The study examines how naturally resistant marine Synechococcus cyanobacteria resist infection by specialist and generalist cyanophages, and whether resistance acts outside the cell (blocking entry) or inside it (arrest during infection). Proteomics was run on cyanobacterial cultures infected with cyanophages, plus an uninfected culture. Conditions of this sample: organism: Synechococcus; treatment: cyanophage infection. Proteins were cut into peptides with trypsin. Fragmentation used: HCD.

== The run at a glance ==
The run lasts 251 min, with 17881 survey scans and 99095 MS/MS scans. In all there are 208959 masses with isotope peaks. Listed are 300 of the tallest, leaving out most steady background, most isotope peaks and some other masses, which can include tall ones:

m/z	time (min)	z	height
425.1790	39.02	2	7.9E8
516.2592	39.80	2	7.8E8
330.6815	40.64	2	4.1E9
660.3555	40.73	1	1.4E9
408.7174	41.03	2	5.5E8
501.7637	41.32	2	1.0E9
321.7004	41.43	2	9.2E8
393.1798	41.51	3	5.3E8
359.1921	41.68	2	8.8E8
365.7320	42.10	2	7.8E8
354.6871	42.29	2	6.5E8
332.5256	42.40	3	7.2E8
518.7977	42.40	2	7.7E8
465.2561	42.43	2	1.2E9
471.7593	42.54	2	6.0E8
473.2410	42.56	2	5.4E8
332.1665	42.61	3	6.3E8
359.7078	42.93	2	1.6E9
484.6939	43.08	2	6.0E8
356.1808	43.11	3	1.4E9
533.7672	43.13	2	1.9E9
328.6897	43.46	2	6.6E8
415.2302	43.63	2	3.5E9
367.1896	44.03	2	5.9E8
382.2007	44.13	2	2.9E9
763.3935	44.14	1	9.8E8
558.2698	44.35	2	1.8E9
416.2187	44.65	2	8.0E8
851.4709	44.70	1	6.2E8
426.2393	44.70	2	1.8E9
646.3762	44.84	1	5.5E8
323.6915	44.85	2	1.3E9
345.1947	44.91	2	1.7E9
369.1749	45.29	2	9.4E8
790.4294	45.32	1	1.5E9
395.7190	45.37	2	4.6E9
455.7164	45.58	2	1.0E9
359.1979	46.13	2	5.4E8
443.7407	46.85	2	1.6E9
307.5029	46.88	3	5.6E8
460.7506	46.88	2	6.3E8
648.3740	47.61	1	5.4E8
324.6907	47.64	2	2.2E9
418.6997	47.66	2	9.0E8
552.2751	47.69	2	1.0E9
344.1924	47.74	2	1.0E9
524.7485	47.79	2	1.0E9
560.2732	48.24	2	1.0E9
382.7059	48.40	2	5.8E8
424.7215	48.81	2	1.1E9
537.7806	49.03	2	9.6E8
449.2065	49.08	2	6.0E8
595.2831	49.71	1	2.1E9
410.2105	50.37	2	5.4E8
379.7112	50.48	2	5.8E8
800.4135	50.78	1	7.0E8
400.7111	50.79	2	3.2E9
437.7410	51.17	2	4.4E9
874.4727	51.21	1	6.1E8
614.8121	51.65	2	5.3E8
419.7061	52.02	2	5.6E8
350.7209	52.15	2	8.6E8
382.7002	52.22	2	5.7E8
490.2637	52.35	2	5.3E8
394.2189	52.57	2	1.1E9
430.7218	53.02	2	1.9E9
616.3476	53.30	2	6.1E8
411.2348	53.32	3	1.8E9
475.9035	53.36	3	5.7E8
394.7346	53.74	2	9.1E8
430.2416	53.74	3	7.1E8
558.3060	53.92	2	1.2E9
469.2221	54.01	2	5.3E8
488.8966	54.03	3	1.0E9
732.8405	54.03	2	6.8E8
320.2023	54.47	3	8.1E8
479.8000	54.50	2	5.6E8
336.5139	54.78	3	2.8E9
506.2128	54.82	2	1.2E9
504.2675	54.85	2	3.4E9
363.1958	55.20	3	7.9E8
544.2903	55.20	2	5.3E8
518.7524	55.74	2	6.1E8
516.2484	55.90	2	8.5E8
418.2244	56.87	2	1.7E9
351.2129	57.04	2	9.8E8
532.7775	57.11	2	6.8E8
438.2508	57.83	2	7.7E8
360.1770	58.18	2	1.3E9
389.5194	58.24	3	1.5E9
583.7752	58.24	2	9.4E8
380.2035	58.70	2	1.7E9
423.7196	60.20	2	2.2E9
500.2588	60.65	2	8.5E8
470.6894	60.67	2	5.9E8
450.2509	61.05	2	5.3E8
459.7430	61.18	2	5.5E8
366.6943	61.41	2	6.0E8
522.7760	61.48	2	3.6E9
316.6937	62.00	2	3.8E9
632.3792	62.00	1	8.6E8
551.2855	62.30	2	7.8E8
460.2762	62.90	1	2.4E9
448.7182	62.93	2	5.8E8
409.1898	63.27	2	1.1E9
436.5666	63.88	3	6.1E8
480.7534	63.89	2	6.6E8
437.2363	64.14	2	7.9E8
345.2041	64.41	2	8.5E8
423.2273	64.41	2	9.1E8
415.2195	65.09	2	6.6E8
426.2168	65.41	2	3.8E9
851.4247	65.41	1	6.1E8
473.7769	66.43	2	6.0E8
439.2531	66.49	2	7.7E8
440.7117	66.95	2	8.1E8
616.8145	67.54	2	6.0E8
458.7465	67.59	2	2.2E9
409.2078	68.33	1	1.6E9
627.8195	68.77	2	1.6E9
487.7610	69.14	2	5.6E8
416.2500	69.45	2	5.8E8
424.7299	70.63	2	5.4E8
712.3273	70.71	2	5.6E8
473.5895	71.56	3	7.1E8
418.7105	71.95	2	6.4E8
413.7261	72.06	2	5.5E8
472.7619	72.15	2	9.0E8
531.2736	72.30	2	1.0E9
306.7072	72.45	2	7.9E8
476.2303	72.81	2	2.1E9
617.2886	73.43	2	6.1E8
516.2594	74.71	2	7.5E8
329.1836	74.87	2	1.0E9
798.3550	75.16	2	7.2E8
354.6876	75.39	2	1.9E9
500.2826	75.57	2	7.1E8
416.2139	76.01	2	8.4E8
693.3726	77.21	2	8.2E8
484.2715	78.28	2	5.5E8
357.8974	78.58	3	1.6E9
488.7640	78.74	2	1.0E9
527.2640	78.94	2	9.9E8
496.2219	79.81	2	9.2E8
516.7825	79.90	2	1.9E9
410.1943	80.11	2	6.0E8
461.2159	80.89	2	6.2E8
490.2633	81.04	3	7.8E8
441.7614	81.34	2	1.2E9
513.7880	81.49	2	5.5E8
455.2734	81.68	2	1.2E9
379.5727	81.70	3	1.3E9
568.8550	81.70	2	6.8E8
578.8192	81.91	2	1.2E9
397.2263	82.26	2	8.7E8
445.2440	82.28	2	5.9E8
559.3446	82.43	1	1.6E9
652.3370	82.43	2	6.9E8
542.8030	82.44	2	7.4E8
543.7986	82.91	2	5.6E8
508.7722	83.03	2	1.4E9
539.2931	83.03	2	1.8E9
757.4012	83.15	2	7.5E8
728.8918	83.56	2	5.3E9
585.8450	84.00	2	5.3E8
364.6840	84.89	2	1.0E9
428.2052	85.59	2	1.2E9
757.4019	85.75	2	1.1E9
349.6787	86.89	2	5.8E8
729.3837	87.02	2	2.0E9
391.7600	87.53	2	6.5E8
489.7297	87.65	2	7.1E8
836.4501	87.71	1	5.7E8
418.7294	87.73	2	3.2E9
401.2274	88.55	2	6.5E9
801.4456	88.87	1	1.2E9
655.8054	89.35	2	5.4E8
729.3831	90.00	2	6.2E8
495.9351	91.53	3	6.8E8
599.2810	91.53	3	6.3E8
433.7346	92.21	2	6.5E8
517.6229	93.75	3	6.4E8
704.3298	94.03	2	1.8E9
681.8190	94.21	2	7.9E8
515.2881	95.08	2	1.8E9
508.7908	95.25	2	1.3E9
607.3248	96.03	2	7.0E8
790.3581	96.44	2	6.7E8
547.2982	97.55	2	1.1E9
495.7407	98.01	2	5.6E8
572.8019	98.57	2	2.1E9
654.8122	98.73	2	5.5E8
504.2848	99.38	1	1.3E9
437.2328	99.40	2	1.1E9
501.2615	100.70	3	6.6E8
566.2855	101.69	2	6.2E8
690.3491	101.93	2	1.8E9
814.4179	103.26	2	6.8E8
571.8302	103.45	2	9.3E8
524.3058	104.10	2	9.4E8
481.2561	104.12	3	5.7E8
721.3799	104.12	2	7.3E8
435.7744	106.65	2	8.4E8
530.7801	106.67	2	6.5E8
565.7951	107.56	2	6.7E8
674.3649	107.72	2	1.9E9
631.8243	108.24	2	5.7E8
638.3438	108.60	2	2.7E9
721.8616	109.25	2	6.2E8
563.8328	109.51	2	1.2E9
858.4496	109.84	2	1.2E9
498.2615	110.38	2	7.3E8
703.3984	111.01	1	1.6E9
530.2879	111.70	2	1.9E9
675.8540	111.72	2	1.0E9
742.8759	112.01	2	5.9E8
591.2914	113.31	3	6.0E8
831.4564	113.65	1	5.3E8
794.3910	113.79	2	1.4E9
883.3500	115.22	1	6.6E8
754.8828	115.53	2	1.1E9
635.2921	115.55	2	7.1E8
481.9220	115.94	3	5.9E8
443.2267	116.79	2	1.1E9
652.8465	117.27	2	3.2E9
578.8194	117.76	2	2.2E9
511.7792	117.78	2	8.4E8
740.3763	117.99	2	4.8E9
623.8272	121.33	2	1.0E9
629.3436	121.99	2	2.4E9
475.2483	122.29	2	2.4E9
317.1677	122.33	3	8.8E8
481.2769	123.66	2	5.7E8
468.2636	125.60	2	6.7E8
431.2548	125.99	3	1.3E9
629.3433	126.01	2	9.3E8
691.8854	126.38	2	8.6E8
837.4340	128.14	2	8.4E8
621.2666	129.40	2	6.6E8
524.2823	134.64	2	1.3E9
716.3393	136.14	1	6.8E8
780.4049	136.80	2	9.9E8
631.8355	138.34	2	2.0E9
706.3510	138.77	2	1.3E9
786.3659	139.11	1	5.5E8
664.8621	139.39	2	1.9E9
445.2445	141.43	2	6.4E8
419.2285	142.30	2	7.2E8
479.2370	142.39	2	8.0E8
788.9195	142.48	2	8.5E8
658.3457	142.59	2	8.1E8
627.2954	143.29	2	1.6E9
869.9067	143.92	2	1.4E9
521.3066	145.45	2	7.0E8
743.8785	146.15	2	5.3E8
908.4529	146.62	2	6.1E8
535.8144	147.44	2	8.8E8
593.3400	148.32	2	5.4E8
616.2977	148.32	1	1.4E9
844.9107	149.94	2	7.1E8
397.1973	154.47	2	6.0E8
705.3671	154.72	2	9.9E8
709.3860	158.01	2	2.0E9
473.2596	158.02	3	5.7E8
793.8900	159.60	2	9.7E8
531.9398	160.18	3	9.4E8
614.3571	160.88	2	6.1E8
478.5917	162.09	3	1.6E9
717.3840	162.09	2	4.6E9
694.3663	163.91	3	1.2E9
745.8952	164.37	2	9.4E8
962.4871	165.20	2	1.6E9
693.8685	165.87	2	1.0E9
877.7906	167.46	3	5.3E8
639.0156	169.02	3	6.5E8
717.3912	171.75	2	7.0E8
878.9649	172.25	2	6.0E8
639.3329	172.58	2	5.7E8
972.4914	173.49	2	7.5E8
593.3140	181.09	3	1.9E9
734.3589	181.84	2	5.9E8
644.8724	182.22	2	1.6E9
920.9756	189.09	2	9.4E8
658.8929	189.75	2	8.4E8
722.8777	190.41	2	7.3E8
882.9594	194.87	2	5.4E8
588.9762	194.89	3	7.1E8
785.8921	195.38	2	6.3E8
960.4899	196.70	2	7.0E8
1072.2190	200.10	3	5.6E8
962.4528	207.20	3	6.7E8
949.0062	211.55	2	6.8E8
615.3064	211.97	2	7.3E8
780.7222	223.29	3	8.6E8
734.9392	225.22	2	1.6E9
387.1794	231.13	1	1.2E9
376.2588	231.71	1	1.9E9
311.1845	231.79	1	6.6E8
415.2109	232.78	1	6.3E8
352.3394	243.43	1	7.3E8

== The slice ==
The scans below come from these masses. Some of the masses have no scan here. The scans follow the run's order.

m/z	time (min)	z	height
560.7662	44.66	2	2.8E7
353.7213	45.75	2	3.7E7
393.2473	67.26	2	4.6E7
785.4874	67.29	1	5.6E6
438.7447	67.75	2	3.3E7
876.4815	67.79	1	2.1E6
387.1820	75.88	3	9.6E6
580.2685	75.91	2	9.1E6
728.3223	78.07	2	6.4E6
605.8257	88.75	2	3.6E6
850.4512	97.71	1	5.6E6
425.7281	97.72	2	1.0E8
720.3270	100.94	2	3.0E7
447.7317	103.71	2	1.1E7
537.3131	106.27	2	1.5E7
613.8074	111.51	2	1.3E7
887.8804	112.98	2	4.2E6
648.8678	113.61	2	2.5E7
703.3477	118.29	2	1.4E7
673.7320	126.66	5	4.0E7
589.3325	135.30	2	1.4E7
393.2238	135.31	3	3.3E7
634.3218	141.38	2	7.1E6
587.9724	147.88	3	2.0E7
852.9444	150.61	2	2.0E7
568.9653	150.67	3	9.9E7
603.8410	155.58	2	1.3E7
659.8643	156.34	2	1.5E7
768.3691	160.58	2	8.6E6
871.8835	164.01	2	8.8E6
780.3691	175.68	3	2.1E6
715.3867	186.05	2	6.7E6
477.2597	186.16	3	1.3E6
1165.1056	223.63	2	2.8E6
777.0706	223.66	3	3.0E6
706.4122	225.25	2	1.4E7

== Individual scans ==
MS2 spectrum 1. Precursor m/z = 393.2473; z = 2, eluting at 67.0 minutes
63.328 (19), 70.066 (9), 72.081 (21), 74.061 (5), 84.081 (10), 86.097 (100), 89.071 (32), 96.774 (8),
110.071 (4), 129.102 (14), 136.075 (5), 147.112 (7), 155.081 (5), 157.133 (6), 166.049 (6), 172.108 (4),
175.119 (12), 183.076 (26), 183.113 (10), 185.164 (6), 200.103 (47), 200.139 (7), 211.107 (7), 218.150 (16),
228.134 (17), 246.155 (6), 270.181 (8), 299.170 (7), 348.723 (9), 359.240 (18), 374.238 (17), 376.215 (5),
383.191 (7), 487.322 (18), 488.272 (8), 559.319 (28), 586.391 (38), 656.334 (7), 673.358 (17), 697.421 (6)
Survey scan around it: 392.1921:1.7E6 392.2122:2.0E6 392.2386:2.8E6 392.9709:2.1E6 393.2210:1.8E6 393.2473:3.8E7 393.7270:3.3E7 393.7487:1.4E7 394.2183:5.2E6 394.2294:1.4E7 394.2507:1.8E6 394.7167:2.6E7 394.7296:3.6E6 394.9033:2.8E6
Peptide matches:
1) AQVLGVAK (99%)
Annotation: 72.08: imm V, 84.08: imm K-NH3, 86.10: imm L/I, 129.10: y1-H2O, 147.11: y1, 172.11: a2, 183.08: b2-NH3, 200.10: b2, 200.14: y2-H2O, 218.15: y2, 228.13: QV internal, 270.18: VLG internal, 299.17: b3, 374.24: y4, 487.32: y5, 586.39: y6, 697.42: y7-NH3

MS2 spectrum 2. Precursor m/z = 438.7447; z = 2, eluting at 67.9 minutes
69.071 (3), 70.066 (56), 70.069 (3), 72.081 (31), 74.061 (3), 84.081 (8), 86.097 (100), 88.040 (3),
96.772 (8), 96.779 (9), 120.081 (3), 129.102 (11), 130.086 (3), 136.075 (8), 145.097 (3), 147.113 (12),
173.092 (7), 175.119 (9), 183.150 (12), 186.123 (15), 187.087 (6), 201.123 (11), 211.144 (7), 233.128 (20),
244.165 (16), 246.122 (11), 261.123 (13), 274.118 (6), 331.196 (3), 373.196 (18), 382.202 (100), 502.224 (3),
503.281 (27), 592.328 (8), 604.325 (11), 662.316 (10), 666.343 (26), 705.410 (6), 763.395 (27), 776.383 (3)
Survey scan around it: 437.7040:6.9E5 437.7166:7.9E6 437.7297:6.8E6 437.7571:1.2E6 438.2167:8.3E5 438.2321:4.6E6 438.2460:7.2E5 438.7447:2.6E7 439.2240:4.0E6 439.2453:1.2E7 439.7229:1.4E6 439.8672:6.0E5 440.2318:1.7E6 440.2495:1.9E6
Peptide matches:
1) IPYTASPK (99%)
Annotation: 70.07: imm P, 74.06: imm T, 84.08: imm K-NH3, 86.10: imm L/I, 129.10: y1-H2O, 130.09: y1-NH3, 136.08: imm Y, 145.10: TA-CO internal, 147.11: y1, 173.09: TA internal, 183.15: a2, 211.14: b2, 233.13: PY-CO internal, 244.17: y2, 261.12: PY internal, 331.20: y3, 373.20: y7-H2O++, 382.20: y7++, 503.28: y5, 666.34: y6, 763.40: y7

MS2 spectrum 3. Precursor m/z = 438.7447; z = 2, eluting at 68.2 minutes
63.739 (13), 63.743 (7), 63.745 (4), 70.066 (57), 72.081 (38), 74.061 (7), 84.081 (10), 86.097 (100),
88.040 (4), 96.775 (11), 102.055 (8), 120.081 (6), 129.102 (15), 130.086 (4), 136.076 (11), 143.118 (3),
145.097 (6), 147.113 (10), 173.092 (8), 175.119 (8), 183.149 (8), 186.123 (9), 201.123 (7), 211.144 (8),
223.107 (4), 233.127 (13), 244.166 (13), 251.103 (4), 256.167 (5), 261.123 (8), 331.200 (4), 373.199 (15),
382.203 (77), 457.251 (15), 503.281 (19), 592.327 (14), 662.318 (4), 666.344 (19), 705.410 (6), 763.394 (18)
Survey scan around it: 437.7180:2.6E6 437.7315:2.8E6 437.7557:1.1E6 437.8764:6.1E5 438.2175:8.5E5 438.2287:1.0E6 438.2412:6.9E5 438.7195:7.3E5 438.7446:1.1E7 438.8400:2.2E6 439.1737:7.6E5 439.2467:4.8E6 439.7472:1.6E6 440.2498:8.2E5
Same precursor as scan 2 and at about the same time. Shared peaks include that scan's b2, y1, y2, y3, y5, y6, y7 and y7++.
Peptide matches:
1) IPYTASPK (99%)
Annotation: 70.07: imm P, 74.06: imm T, 84.08: imm K-NH3, 86.10: imm L/I, 129.10: y1-H2O, 130.09: y1-NH3, 136.08: imm Y, 145.10: TA-CO internal, 147.11: y1, 173.09: TA internal, 183.15: a2, 211.14: b2, 233.13: PY-CO internal, 244.17: y2, 261.12: PY internal, 331.20: y3, 373.20: y7-H2O++, 382.20: y7++, 503.28: y5, 666.34: y6, 763.39: y7

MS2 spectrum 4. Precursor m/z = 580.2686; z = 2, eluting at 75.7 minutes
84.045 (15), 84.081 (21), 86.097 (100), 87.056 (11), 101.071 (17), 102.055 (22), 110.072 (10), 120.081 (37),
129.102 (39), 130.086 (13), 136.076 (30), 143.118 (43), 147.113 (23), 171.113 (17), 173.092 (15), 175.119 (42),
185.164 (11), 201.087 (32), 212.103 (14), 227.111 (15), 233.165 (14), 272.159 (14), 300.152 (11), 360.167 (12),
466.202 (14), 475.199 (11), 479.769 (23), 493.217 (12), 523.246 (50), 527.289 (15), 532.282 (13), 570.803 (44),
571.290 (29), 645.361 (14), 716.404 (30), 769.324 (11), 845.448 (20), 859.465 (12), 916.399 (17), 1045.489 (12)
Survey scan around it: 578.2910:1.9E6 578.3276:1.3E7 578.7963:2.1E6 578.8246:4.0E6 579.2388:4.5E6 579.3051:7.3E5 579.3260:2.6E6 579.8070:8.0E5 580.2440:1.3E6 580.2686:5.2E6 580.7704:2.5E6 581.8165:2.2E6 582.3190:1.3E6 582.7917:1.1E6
Peptide matches:
1) SRFFESC[Carbamidomethyl]AR (99%)
Annotation: 84.05: imm E-H2O, 102.06: imm E, 120.08: imm F, 175.12: y1, 227.11: b2-NH3, 475.20: y4-H2O, 493.22: y4, 769.32: y6, 916.40: y7

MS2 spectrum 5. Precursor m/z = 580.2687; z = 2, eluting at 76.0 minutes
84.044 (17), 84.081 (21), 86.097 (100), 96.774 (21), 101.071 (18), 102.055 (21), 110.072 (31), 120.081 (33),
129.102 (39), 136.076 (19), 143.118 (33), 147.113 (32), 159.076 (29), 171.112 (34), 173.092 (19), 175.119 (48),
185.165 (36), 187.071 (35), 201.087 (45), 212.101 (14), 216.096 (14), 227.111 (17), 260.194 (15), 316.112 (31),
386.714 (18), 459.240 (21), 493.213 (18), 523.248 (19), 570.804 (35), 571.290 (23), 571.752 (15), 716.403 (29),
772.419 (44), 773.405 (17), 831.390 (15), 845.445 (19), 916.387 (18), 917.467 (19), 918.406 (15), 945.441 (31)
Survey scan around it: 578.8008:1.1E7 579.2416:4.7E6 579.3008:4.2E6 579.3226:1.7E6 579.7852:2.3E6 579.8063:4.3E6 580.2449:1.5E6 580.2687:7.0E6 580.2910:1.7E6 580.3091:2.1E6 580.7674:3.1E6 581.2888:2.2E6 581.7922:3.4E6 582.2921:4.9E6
Same precursor as scan 4 and at about the same time. The peaks in common include scan 4's y1, y4 and y7.
Peptide matches:
1) SRFFESC[Carbamidomethyl]AR (90%)
Annotation: 84.04: imm E-H2O, 102.06: imm E, 120.08: imm F, 175.12: y1, 227.11: b2-NH3, 493.21: y4, 571.75: parent-NH3++, 916.39: y7

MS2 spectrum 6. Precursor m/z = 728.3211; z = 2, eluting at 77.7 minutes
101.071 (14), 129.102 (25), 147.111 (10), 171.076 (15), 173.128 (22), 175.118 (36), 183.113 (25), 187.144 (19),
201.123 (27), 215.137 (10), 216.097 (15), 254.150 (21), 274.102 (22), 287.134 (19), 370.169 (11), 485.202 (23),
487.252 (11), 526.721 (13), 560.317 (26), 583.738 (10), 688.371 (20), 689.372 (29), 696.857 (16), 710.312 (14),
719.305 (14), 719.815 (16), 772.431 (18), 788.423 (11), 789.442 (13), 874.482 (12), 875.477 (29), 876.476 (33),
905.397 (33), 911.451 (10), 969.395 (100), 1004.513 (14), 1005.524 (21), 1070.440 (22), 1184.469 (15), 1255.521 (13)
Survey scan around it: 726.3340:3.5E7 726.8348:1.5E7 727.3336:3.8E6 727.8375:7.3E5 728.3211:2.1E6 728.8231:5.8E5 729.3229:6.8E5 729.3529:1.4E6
Peptide matches:
1) VTANTPEEM[Oxidation]YER (75%)
2) something unlisted (25%)
Annotation: 173.13: a2, 175.12: y1, 183.11: b2-H2O, 201.12: b2, 216.10: NT internal, 254.15: b3-H2O, 287.13: y2-NH3, 485.20: y7++, 487.25: b5, 526.72: y8-H2O++, 583.74: y9-H2O++, 719.82: parent-NH3++, 905.40: y7-CH4SO, 969.40: y7, 1070.44: y8, 1255.52: y10

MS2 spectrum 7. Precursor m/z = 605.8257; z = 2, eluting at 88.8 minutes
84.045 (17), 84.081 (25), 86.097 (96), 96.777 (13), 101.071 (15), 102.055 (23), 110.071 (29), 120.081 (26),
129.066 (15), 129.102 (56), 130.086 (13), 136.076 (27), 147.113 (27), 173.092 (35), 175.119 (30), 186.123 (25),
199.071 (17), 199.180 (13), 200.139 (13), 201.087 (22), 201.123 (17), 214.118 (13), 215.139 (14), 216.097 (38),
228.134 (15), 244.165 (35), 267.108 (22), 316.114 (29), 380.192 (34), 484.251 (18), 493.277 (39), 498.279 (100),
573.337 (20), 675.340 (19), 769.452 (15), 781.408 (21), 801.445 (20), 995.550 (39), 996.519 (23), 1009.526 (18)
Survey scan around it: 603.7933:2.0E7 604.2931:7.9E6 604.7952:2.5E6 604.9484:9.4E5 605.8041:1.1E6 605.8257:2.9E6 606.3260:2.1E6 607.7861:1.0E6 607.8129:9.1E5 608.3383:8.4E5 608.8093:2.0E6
Peptide matches:
1) TNPEQVQGLPK (80%)
2) something unlisted (20%)
Annotation: 84.05: imm E-H2O, 84.08: imm K-NH3, 86.10: imm L/I, 101.07: imm Q, 102.06: imm E, 129.10: y1-H2O, 130.09: y1-NH3, 147.11: y1, 199.07: b2-NH3, 216.10: b2, 244.17: y2, 498.28: y9++, 769.45: y7, 995.55: y9

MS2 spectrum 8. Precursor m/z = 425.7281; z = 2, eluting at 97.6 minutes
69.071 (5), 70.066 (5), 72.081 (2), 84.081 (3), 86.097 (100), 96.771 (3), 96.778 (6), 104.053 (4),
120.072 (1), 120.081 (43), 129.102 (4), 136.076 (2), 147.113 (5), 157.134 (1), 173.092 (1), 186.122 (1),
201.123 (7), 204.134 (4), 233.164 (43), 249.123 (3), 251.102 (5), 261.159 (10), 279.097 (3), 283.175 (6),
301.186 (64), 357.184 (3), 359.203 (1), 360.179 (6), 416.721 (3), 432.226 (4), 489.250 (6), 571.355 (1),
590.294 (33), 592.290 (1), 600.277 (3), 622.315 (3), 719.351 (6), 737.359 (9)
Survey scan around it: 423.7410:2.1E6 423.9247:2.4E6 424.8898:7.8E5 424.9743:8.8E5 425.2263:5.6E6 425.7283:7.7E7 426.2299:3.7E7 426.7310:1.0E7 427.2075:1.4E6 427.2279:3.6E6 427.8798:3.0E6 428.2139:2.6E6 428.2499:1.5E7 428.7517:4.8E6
Peptide matches:
1) IFTGMPGK (99%)
Annotation: 70.07: imm P, 84.08: imm K-NH3, 86.10: imm L/I, 104.05: imm M, 120.08: imm F, 129.10: y1-H2O, 147.11: y1, 186.12: y2-H2O, 204.13: y2, 233.16: a2, 249.12: FT internal, 261.16: b2, 283.18: y3-H2O, 301.19: y3, 360.18: y7-H2O++, 416.72: parent-H2O++, 432.23: y4, 489.25: y5, 590.29: y6, 719.35: y7-H2O, 737.36: y7

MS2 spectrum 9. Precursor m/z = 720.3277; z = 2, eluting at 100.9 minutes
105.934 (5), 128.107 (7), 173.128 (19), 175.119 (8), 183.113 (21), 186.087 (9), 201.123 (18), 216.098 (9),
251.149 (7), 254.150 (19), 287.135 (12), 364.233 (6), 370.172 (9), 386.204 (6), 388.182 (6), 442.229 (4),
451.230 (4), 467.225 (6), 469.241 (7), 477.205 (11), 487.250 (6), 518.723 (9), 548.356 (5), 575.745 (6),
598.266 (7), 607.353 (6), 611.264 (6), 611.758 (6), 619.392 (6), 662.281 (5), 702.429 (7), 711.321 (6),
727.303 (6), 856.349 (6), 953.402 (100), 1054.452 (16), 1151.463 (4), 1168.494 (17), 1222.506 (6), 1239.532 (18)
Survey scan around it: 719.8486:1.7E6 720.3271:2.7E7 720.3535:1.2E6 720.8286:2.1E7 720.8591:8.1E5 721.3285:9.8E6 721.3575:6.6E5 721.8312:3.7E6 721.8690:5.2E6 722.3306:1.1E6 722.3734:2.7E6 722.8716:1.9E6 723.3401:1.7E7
Peptide matches:
1) VTANTPEEMYER (99%)
Annotation: 173.13: a2, 175.12: y1, 183.11: b2-H2O, 186.09: AN internal, 201.12: b2, 216.10: NT internal, 254.15: b3-H2O, 287.14: y2-NH3, 386.20: b4, 388.18: TANT internal, 467.23: y3, 469.24: b5-H2O, 477.21: y7++, 487.25: b5, 518.72: y8-H2O++, 575.75: y9-H2O++, 598.27: y4, 611.26: y10-H2O++, 611.76: y10-NH3++, 662.28: y11-NH3++, 711.32: parent-H2O++, 727.30: y5, 856.35: y6, 953.40: y7, 1054.45: y8, 1151.46: y9-NH3, 1168.49: y9, 1222.51: y10-NH3, 1239.53: y10

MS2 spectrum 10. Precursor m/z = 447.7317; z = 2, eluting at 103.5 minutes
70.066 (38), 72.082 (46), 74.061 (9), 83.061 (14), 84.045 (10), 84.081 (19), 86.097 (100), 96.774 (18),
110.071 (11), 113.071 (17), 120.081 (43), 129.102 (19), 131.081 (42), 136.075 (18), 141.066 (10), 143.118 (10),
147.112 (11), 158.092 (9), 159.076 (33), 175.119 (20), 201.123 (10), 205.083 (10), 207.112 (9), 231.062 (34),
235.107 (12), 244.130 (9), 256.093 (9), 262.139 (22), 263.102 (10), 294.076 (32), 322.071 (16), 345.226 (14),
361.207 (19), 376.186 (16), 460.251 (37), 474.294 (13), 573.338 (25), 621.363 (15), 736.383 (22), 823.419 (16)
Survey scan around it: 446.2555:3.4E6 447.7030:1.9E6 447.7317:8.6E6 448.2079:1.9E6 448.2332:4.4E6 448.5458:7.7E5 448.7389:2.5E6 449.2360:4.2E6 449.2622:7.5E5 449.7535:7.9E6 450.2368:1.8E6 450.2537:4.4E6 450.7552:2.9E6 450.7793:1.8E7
Peptide matches:
1) ASDFLVS[Formyl]K (90%)
Annotation: 72.08: imm V, 84.08: imm K-NH3, 86.10: imm L/I, 120.08: imm F, 129.10: y1-H2O, 131.08: a2, 141.07: b2-H2O, 147.11: y1, 159.08: b2, 235.11: DF-CO internal, 244.13: y2-H2O, 256.09: b3-H2O, 262.14: y2, 263.10: DF internal, 361.21: y3, 376.19: DFL internal, 474.29: y4, 621.36: y5, 736.38: y6, 823.42: y7

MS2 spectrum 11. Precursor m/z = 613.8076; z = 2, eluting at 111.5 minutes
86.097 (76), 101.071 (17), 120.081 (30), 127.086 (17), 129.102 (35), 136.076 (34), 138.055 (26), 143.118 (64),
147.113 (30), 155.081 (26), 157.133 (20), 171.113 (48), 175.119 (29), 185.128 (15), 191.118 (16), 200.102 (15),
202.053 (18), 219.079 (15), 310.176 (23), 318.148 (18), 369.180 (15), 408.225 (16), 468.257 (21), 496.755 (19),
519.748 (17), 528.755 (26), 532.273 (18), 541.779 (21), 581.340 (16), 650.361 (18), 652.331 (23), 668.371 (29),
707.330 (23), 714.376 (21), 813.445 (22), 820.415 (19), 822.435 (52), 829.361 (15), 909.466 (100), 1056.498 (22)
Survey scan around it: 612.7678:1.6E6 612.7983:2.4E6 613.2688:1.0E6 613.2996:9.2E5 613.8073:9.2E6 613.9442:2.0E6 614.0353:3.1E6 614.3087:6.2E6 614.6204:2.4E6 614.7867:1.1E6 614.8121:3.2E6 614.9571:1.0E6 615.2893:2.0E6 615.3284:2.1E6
Peptide matches:
1) VAM[Oxidation]SGLNDLYK (99%)
Annotation: 86.10: imm L/I, 129.10: y1-H2O, 136.08: imm Y, 143.12: a2, 147.11: y1, 171.11: b2, 219.08: AM[Oxidation] internal, 310.18: y2, 318.15: b3, 496.76: y9-CH4SO++, 519.75: y9-H2O++, 528.76: y9++, 652.33: y5, 822.44: y7, 909.47: y8, 1056.50: y9

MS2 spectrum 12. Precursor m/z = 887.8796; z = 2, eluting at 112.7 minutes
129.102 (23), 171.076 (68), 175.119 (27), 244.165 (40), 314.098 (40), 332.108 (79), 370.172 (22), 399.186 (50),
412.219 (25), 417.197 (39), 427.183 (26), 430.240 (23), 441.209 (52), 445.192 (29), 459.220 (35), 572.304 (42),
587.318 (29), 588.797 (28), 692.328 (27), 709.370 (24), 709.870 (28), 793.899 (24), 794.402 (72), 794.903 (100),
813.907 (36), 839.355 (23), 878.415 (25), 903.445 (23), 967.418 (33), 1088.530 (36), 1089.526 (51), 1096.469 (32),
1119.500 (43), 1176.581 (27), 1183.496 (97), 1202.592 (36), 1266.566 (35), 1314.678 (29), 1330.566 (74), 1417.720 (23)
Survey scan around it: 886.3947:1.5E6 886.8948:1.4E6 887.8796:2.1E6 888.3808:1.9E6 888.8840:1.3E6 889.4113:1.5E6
Peptide matches:
1) ESDIFSEQM[Oxidation]TEM[Oxidation]APK (99%)
Annotation: 129.10: y1-H2O, 244.17: y2, 314.10: b3-H2O, 332.11: b3, 417.20: a4, 427.18: b4-H2O, 445.19: b4, 692.33: y6, 839.36: y7, 967.42: y8, 1096.47: y9, 1119.50: y10-CH4SO, 1183.50: y10, 1266.57: y11-CH4SO, 1330.57: y11

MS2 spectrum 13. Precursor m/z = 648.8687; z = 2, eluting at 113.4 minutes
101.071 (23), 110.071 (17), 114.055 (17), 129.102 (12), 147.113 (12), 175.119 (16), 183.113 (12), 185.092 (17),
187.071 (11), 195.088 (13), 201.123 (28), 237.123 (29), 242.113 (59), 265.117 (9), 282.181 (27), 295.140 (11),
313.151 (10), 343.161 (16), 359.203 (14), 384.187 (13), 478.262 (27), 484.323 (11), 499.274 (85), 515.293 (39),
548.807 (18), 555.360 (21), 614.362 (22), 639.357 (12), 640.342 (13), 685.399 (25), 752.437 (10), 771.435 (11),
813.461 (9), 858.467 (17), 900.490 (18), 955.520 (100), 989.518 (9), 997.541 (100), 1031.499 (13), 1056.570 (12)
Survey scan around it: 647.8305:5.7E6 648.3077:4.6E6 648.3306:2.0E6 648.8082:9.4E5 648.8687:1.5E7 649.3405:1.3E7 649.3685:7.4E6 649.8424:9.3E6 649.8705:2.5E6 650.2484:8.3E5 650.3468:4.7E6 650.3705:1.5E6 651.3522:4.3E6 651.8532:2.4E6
Peptide matches:
1) ISVPSQAVGVRPS (99%)
Annotation: 101.07: imm Q, 183.11: b2-H2O, 185.09: y2-H2O, 201.12: b2, 282.18: b3-H2O, 295.14: PSQ-H2O internal, 313.15: PSQ internal, 359.20: y3, 384.19: PSQA internal, 499.27: y10++, 515.29: y5, 548.81: y11++, 614.36: y6, 685.40: y7, 813.46: y8, 900.49: y9, 997.54: y10

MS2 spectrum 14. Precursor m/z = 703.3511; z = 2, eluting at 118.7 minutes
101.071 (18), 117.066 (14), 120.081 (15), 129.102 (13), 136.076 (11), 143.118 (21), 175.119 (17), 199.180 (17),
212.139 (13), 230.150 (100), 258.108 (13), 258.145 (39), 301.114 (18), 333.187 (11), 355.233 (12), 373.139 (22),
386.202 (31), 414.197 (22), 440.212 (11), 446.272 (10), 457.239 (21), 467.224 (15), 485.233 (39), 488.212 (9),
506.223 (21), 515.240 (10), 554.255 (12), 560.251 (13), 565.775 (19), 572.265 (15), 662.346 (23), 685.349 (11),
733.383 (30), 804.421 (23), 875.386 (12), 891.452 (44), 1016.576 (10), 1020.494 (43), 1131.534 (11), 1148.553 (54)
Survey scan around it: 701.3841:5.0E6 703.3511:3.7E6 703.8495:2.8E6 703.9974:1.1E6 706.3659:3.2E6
Peptide matches:
1) [Carbamidomethyl]-SLQESAASELASR (55%)
2) something unlisted (45%)
Annotation: 101.07: imm Q, 117.07: a1, 175.12: y1, 230.15: a2, 258.11: QE internal, 258.15: b2, 333.19: y3, 386.20: b3, 446.27: y4, 515.24: b4, 565.78: y11-H2O++, 662.35: y6, 733.38: y7, 804.42: y8, 891.45: y9, 1020.49: y10, 1131.53: y11-NH3, 1148.55: y11

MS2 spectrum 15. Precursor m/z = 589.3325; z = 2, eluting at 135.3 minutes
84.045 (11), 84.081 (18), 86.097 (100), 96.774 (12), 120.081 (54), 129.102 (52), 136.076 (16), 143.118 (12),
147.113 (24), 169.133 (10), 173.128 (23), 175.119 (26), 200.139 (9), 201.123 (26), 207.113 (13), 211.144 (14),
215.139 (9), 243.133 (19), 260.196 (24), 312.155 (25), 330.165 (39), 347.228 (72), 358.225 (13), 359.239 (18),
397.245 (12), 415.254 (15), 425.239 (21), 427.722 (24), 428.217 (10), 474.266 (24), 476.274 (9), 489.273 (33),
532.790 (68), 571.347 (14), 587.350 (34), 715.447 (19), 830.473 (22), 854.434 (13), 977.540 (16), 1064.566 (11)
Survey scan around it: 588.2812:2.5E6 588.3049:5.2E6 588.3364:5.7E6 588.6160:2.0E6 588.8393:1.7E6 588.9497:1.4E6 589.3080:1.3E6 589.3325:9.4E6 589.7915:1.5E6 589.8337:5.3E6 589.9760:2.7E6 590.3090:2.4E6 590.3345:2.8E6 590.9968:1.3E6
Peptide matches:
1) ISFDKIDAIR (99%)
Annotation: 84.08: imm K-NH3, 86.10: imm L/I, 120.08: imm F, 173.13: a2, 175.12: y1, 201.12: b2, 358.23: y6++, 359.24: y3, 474.27: y4, 489.27: y8++, 532.79: y9++, 587.35: y5, 715.45: y6, 830.47: y7, 977.54: y8, 1064.57: y9

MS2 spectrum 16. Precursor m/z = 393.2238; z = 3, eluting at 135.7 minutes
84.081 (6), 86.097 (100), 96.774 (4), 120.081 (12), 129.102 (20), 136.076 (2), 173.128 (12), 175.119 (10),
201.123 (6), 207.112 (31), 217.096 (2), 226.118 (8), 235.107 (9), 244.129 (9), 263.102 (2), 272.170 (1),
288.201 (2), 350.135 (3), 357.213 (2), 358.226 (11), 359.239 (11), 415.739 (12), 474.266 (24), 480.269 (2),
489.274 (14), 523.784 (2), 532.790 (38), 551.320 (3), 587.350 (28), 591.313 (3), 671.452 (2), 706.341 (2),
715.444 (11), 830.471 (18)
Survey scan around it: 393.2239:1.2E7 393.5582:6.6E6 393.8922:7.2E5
The same neutral mass as scan 15, in a different charge state and at about the same time. The peaks in common include scan 15's y3, y4, y5, y6, y6++, y7, y8++ and y9++.
Peptide matches:
1) ISFDKIDAIR (99%)
Annotation: 84.08: imm K-NH3, 86.10: imm L/I, 120.08: imm F, 173.13: a2, 175.12: y1, 201.12: b2, 207.11: SF-CO internal, 217.10: SF-H2O internal, 235.11: SF internal, 244.13: DK internal, 263.10: FD internal, 288.20: y2, 350.14: SFD internal, 357.21: DKI internal, 358.23: y6++, 359.24: y3, 415.74: y7++, 474.27: y4, 480.27: y8-H2O++, 489.27: y8++, 523.78: y9-H2O++, 532.79: y9++, 587.35: y5, 591.31: b5, 715.44: y6, 830.47: y7

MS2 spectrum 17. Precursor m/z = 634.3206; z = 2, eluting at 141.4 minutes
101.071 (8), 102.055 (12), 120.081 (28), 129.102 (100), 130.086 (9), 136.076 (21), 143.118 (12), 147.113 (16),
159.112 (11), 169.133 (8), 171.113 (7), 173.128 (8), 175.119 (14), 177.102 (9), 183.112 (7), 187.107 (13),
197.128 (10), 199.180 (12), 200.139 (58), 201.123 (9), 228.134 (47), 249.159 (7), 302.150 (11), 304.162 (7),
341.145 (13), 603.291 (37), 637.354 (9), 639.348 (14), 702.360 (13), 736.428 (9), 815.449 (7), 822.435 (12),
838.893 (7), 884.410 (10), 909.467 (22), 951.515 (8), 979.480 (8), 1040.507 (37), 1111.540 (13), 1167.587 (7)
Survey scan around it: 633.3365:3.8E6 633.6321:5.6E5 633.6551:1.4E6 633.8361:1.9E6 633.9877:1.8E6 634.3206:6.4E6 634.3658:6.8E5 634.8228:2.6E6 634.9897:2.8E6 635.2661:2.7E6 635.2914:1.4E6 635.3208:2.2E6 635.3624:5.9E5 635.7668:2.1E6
Against scan 11, this peptide measures about 41.03 Da heavier. The peaks in common include that scan's y1, y7 and y8.
Peptide matches:
1) [Carbamidomethyl]-VAMSGLNDLYK (75%)
2) something unlisted (25%)
Annotation: 129.10: a1, 130.09: y1-NH3, 136.08: imm Y, 143.12: GL-CO internal, 147.11: y1, 171.11: GL internal, 200.14: a2, 228.13: b2, 822.44: y7, 909.47: y8, 1040.51: y9, 1111.54: y10

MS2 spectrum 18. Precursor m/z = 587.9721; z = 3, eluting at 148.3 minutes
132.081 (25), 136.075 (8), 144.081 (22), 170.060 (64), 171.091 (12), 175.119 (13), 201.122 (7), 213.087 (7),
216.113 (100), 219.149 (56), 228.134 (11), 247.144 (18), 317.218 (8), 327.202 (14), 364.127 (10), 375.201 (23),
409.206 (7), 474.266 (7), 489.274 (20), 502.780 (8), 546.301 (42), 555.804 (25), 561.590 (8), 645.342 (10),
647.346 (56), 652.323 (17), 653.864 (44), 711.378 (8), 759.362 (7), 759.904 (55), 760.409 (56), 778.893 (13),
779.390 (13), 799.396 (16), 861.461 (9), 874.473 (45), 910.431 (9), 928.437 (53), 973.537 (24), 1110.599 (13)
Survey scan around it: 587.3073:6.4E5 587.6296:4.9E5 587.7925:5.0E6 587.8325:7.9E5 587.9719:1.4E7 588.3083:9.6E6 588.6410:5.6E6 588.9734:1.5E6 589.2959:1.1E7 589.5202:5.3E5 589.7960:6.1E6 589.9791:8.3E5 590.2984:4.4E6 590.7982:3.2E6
Peptide matches: no peptide assigned

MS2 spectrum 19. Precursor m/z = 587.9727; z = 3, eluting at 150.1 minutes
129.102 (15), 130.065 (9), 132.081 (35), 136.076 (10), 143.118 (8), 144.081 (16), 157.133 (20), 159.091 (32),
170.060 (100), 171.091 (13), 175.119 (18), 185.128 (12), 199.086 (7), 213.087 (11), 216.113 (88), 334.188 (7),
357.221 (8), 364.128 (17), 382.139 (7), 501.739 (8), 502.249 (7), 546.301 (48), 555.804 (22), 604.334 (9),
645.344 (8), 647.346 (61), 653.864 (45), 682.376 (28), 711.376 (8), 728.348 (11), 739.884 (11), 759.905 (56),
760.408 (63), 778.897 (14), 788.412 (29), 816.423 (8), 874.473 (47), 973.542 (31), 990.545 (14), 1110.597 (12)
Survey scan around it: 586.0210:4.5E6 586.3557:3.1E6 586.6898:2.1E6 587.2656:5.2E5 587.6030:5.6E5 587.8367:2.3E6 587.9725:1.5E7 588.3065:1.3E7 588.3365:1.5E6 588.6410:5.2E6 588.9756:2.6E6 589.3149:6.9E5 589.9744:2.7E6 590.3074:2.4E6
Peptide matches: unassigned

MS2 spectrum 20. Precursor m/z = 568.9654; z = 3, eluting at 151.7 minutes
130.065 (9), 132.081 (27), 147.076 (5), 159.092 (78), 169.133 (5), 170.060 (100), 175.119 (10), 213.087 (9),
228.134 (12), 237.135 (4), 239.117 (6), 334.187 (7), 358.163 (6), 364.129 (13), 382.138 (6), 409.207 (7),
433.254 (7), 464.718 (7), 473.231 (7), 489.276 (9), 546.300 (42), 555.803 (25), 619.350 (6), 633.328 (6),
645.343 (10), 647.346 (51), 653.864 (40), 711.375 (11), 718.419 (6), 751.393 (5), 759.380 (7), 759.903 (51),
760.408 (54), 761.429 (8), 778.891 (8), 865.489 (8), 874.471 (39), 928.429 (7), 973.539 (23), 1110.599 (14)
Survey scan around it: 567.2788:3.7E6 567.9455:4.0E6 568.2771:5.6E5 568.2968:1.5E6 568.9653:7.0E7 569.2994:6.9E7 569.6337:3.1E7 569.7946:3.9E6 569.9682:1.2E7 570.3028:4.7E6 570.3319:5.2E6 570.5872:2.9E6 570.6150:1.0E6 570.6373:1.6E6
Peptide matches:
1) WPDPVHVNITGGGVTR (99%)
Annotation: 159.09: imm W, 175.12: y1, 213.09: PD internal, 228.13: NI internal, 237.14: VH internal, 334.19: PVH internal, 409.21: PDPV internal, 433.25: PVHV internal, 464.72: b8-NH3++, 473.23: b8++, 489.28: y5, 546.30: y6, 555.80: y11++, 647.35: y7, 653.86: y13++, 711.38: y14++, 751.39: y15-NH3++, 759.90: y15++, 760.41: y15++ M+1, 874.47: y9, 928.43: b8-NH3, 973.54: y10, 1110.60: y11

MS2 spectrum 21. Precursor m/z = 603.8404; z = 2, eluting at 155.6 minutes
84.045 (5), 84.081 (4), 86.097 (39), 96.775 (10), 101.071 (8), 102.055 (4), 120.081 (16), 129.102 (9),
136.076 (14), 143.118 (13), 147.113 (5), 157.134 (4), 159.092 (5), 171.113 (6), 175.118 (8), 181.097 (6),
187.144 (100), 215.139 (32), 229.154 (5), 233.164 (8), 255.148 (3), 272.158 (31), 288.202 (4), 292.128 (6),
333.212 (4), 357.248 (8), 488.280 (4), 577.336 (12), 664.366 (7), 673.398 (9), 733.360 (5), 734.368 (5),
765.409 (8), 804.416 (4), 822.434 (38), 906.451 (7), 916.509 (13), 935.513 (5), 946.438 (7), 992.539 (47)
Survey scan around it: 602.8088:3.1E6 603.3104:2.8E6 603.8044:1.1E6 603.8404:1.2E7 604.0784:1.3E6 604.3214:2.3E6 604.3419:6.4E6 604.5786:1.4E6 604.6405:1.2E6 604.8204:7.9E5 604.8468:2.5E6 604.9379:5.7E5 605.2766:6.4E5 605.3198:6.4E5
Peptide matches:
1) TLGLGTSPFSVK (99%)
Annotation: 84.08: imm K-NH3, 86.10: imm L/I, 120.08: imm F, 129.10: y1-H2O, 143.12: LG-CO internal, 147.11: y1, 171.11: LG internal, 187.14: a2, 215.14: b2, 229.15: y2-NH3, 272.16: b3, 333.21: y3, 577.34: y5, 664.37: y6, 765.41: y7, 804.42: y8-H2O, 822.43: y8, 935.51: y9, 992.54: y10

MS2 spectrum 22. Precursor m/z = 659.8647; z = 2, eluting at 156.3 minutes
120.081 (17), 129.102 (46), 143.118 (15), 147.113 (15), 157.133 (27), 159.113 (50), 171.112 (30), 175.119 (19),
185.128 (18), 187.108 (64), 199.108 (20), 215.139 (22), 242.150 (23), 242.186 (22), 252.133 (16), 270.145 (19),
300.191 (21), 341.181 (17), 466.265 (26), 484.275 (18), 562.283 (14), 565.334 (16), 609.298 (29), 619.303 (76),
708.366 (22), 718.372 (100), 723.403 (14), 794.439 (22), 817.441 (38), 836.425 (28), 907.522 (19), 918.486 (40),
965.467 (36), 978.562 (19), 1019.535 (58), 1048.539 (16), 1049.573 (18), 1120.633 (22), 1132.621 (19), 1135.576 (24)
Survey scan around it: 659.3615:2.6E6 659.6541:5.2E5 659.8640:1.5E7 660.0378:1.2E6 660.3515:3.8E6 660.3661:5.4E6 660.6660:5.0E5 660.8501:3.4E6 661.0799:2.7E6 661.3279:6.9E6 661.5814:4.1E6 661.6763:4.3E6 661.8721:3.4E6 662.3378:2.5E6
Peptide matches:
1) PTAAALAYGLDKK (90%)
Annotation: 129.10: y1-H2O, 147.11: y1, 171.11: a2, 199.11: b2, 242.15: a3, 252.13: b3-H2O, 270.15: b3, 341.18: b4, 723.40: y6, 794.44: y7, 907.52: y8, 978.56: y9, 1120.63: y11

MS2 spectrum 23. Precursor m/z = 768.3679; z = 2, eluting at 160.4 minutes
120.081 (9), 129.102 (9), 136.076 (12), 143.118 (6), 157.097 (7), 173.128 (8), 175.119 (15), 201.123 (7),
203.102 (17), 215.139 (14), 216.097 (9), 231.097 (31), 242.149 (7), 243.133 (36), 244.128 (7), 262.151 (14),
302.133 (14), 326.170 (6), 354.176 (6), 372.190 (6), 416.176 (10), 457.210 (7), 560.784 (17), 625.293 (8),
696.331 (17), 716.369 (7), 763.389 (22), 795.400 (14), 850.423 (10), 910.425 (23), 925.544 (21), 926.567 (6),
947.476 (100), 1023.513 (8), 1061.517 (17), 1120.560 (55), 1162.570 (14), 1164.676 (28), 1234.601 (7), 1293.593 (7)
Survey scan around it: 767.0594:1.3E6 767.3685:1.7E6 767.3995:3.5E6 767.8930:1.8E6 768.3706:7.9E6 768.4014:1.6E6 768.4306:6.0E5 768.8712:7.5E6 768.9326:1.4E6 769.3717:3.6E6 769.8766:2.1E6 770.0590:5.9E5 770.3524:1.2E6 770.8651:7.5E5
Peptide matches:
1) LEMTNPSPFALC[Carbamidomethyl]R (99%)
Annotation: 120.08: imm F, 175.12: y1, 215.14: a2, 243.13: b2, 457.21: b4-H2O, 763.39: y6, 850.42: y7, 947.48: y8, 1061.52: y9, 1162.57: y10

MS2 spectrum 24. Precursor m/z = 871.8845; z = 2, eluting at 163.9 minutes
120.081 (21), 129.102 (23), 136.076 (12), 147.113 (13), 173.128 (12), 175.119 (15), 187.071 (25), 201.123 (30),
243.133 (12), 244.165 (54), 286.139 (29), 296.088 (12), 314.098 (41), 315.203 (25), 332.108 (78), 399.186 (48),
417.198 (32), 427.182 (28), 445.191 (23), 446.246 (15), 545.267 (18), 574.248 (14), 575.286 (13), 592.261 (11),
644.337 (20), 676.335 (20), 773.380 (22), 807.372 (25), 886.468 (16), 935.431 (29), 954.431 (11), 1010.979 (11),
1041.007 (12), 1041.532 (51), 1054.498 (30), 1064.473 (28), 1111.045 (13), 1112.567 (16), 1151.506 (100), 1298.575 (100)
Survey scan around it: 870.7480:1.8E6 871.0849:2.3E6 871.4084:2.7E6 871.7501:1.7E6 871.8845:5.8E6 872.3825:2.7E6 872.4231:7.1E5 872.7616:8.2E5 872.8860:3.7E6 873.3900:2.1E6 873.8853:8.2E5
Compared with scan 12, the neutral mass is about 31.99 Da lighter. The peaks in common include that scan's b3, b4 and y2. Moved by the same mass: scan 12's y7 to 807.37, y8 to 935.43, y9 to 1064.47, y10 to 1151.51, y11 to 1298.58.
Peptide matches:
1) ESDIFSEQMTEMAPK (99%)
Annotation: 120.08: imm F, 129.10: y1-H2O, 147.11: y1, 244.17: y2, 314.10: b3-H2O, 315.20: y3, 332.11: b3, 417.20: a4, 427.18: b4-H2O, 445.19: b4, 446.25: y4, 574.25: b5-H2O, 575.29: y5, 592.26: b5, 676.34: y6, 807.37: y7, 935.43: y8, 1064.47: y9, 1151.51: y10, 1298.58: y11

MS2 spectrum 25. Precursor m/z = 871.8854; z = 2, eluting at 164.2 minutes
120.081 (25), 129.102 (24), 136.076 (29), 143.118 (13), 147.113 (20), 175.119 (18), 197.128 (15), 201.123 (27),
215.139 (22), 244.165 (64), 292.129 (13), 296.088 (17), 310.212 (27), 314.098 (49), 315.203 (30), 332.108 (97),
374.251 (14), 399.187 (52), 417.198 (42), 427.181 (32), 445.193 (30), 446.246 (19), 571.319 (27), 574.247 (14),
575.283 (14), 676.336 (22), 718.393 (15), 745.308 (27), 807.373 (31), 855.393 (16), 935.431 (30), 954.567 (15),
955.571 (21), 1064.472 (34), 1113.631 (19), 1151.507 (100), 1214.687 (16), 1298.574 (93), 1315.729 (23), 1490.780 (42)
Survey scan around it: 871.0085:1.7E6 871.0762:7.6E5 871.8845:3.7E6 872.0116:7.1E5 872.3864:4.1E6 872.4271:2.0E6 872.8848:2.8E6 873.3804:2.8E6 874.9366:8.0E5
The same precursor as scan 24 and at about the same time. Shared peaks include scan 24's y4, y5, y6, y7, y8, y9, y10 and y11.
Peptide matches:
1) ESDIFSEQMTEMAPK (99%)
Annotation: 120.08: imm F, 129.10: y1-H2O, 147.11: y1, 244.17: y2, 314.10: b3-H2O, 315.20: y3, 332.11: b3, 417.20: a4, 427.18: b4-H2O, 445.19: b4, 446.25: y4, 574.25: b5-H2O, 575.28: y5, 676.34: y6, 807.37: y7, 935.43: y8, 1064.47: y9, 1151.51: y10, 1298.57: y11

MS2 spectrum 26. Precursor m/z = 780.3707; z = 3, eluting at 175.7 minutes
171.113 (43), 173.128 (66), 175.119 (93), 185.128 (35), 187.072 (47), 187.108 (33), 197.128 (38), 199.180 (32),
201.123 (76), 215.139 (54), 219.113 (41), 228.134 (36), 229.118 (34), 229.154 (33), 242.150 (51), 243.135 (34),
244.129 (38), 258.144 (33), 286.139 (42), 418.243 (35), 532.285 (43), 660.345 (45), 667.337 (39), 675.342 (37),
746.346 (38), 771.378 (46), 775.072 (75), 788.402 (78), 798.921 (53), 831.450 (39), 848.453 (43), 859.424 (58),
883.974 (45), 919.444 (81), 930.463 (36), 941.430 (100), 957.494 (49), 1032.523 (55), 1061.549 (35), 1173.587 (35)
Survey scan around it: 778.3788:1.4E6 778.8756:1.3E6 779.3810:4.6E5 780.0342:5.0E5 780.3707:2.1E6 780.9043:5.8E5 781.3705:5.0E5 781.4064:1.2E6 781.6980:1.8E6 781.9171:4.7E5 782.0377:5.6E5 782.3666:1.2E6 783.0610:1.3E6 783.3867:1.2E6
Peptide matches:
1) QYWPLSGEGDATLMQQTQQR as its M+2 isotope (90%)
Annotation: 175.12: y1, 258.14: LSG internal, 532.29: y4, 660.35: y5, 771.38: y6-NH3, 788.40: y6, 919.44: y7, 930.46: y17++, 1032.52: y8

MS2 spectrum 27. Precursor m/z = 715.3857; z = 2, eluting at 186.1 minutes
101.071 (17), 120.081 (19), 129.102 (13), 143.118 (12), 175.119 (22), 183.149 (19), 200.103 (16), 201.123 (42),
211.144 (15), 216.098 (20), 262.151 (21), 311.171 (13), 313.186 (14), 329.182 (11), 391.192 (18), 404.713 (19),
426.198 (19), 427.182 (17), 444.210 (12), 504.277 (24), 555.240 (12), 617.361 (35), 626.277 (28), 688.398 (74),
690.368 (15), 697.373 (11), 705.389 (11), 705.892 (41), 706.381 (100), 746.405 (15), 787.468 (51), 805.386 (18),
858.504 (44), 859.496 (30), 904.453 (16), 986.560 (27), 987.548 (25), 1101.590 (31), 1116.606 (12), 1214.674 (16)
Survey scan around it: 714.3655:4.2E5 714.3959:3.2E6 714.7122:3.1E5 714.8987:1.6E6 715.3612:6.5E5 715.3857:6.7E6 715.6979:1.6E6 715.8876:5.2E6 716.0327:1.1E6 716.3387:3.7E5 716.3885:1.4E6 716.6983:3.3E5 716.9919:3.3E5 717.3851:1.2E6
Peptide matches:
1) QSLDQAVALLESR (99%)
Annotation: 101.07: a1, 175.12: y1, 200.10: QA internal, 201.12: SL internal, 216.10: b2, 262.15: y2, 311.17: b3-H2O, 329.18: b3, 391.19: y3, 426.20: b4-H2O, 427.18: b4-NH3, 444.21: b4, 504.28: y4, 555.24: b5-NH3, 617.36: y5, 626.28: b6-NH3, 688.40: y6, 706.38: parent-H2O++, 787.47: y7, 858.50: y8, 986.56: y9, 1101.59: y10, 1214.67: y11

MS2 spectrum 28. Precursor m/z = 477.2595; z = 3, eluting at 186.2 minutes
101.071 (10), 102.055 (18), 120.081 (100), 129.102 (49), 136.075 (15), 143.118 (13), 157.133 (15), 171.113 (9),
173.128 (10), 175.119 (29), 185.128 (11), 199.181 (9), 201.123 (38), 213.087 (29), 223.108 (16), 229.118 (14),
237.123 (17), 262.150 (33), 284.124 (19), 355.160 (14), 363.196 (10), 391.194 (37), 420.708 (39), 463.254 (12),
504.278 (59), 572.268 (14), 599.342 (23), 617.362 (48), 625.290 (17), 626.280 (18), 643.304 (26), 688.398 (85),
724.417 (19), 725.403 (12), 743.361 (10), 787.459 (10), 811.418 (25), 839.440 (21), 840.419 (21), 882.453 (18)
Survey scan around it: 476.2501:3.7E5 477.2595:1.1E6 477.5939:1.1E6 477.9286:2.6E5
The same neutral mass as scan 27, at another charge and at about the same time. Recurring here: that scan's y1, y2, y3, y4, y5 and y6.
Peptide matches:
1) QSLDQAVALLESR (99%)
Annotation: 101.07: a1, 102.06: imm E, 143.12: AV-CO internal, 157.13: AL-CO internal, 171.11: AV internal, 173.13: SL-CO internal, 175.12: y1, 185.13: AL internal, 201.12: SL internal, 229.12: LD internal, 262.15: y2, 391.19: y3, 504.28: y4, 572.27: b5, 617.36: y5, 625.29: b6-H2O, 626.28: b6-NH3, 643.30: b6, 688.40: y6

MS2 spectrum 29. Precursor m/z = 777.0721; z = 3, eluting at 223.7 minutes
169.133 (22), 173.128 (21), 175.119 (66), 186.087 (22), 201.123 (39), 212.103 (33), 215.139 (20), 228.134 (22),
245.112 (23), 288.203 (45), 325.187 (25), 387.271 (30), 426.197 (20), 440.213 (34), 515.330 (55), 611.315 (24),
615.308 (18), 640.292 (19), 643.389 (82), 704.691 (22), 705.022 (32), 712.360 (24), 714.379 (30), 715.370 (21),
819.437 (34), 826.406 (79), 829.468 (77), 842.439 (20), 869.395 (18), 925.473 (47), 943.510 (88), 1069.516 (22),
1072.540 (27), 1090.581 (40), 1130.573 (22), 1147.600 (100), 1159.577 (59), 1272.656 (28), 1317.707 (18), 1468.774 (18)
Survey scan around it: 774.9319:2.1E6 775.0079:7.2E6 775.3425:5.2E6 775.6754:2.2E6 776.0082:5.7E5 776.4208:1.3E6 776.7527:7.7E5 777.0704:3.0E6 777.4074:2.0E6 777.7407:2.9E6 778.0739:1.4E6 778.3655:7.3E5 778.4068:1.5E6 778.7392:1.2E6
Peptide matches:
1) ISPNLDEAATGLGFNWQQVLR (99%)
Annotation: 173.13: a2, 175.12: y1, 201.12: b2, 212.10: PN internal, 228.13: NL internal, 288.20: y2, 325.19: PNL internal, 387.27: y3, 440.21: PNLD internal, 515.33: y4, 640.29: PNLDEA internal, 643.39: y5, 829.47: y6, 943.51: y7, 1069.52: b11, 1090.58: y8, 1130.57: y9-NH3, 1147.60: y9, 1317.71: y11

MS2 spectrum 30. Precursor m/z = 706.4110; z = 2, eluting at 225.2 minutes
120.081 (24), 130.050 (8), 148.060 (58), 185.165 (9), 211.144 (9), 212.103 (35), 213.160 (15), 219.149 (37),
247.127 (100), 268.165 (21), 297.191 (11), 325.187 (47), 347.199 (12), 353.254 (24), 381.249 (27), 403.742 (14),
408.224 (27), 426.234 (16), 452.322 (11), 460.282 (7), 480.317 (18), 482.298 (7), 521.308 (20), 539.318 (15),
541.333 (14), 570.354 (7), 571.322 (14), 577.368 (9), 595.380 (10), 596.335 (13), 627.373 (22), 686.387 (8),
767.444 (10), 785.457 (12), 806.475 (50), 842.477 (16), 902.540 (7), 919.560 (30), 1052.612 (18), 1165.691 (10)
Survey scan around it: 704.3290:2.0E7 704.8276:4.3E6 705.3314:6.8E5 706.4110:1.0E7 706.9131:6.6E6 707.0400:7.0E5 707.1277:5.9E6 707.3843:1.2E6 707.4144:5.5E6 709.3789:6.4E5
Peptide matches:
1) FVPNITIGPLIVE (99%)
Annotation: 120.08: imm F, 130.05: y1-H2O, 148.06: y1, 185.17: IV-CO internal, 211.14: PL internal, 212.10: PN internal, 213.16: IV internal, 219.15: a2, 247.13: y2, 268.17: IGP internal, 325.19: PNI internal, 381.25: IGPL internal, 426.23: PNIT internal, 539.32: PNITI internal, 570.35: y5, 571.32: b5, 596.34: PNITIG internal, 627.37: y6, 767.44: b7-H2O, 785.46: b7, 842.48: b8, 1052.61: b10, 1165.69: b11

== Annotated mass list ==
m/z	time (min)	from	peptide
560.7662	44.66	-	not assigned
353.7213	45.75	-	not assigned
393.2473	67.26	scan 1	AQVLGVAK
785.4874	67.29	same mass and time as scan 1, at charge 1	AQVLGVAK
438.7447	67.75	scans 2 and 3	IPYTASPK
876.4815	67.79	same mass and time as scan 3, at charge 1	IPYTASPK
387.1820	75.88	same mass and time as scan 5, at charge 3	SRFFESC[Carbamidomethyl]AR
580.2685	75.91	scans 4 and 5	SRFFESC[Carbamidomethyl]AR
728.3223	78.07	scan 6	VTANTPEEM[Oxidation]YER (uncertain)
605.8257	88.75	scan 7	TNPEQVQGLPK (uncertain)
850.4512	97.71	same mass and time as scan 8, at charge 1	IFTGMPGK
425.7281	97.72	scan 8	IFTGMPGK
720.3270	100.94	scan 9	VTANTPEEMYER
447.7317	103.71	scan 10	ASDFLVS[Formyl]K
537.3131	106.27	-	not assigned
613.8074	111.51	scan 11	VAM[Oxidation]SGLNDLYK
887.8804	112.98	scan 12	ESDIFSEQM[Oxidation]TEM[Oxidation]APK
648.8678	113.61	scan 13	ISVPSQAVGVRPS
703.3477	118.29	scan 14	[Carbamidomethyl]-SLQESAASELASR (uncertain)
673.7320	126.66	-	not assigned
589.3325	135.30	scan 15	ISFDKIDAIR
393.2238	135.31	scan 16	ISFDKIDAIR
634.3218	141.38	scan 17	[Carbamidomethyl]-VAMSGLNDLYK (uncertain)
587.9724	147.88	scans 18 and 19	not assigned
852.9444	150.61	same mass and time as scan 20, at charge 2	WPDPVHVNITGGGVTR
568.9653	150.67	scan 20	WPDPVHVNITGGGVTR
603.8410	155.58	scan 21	TLGLGTSPFSVK
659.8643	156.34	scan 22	PTAAALAYGLDKK
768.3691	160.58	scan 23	LEMTNPSPFALC[Carbamidomethyl]R
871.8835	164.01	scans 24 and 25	ESDIFSEQMTEMAPK
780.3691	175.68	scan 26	QYWPLSGEGDATLMQQTQQR as its M+2 isotope
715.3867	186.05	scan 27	QSLDQAVALLESR
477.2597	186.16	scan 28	QSLDQAVALLESR
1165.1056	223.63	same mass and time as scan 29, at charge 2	ISPNLDEAATGLGFNWQQVLR
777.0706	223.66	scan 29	ISPNLDEAATGLGFNWQQVLR
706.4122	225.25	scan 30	FVPNITIGPLIVE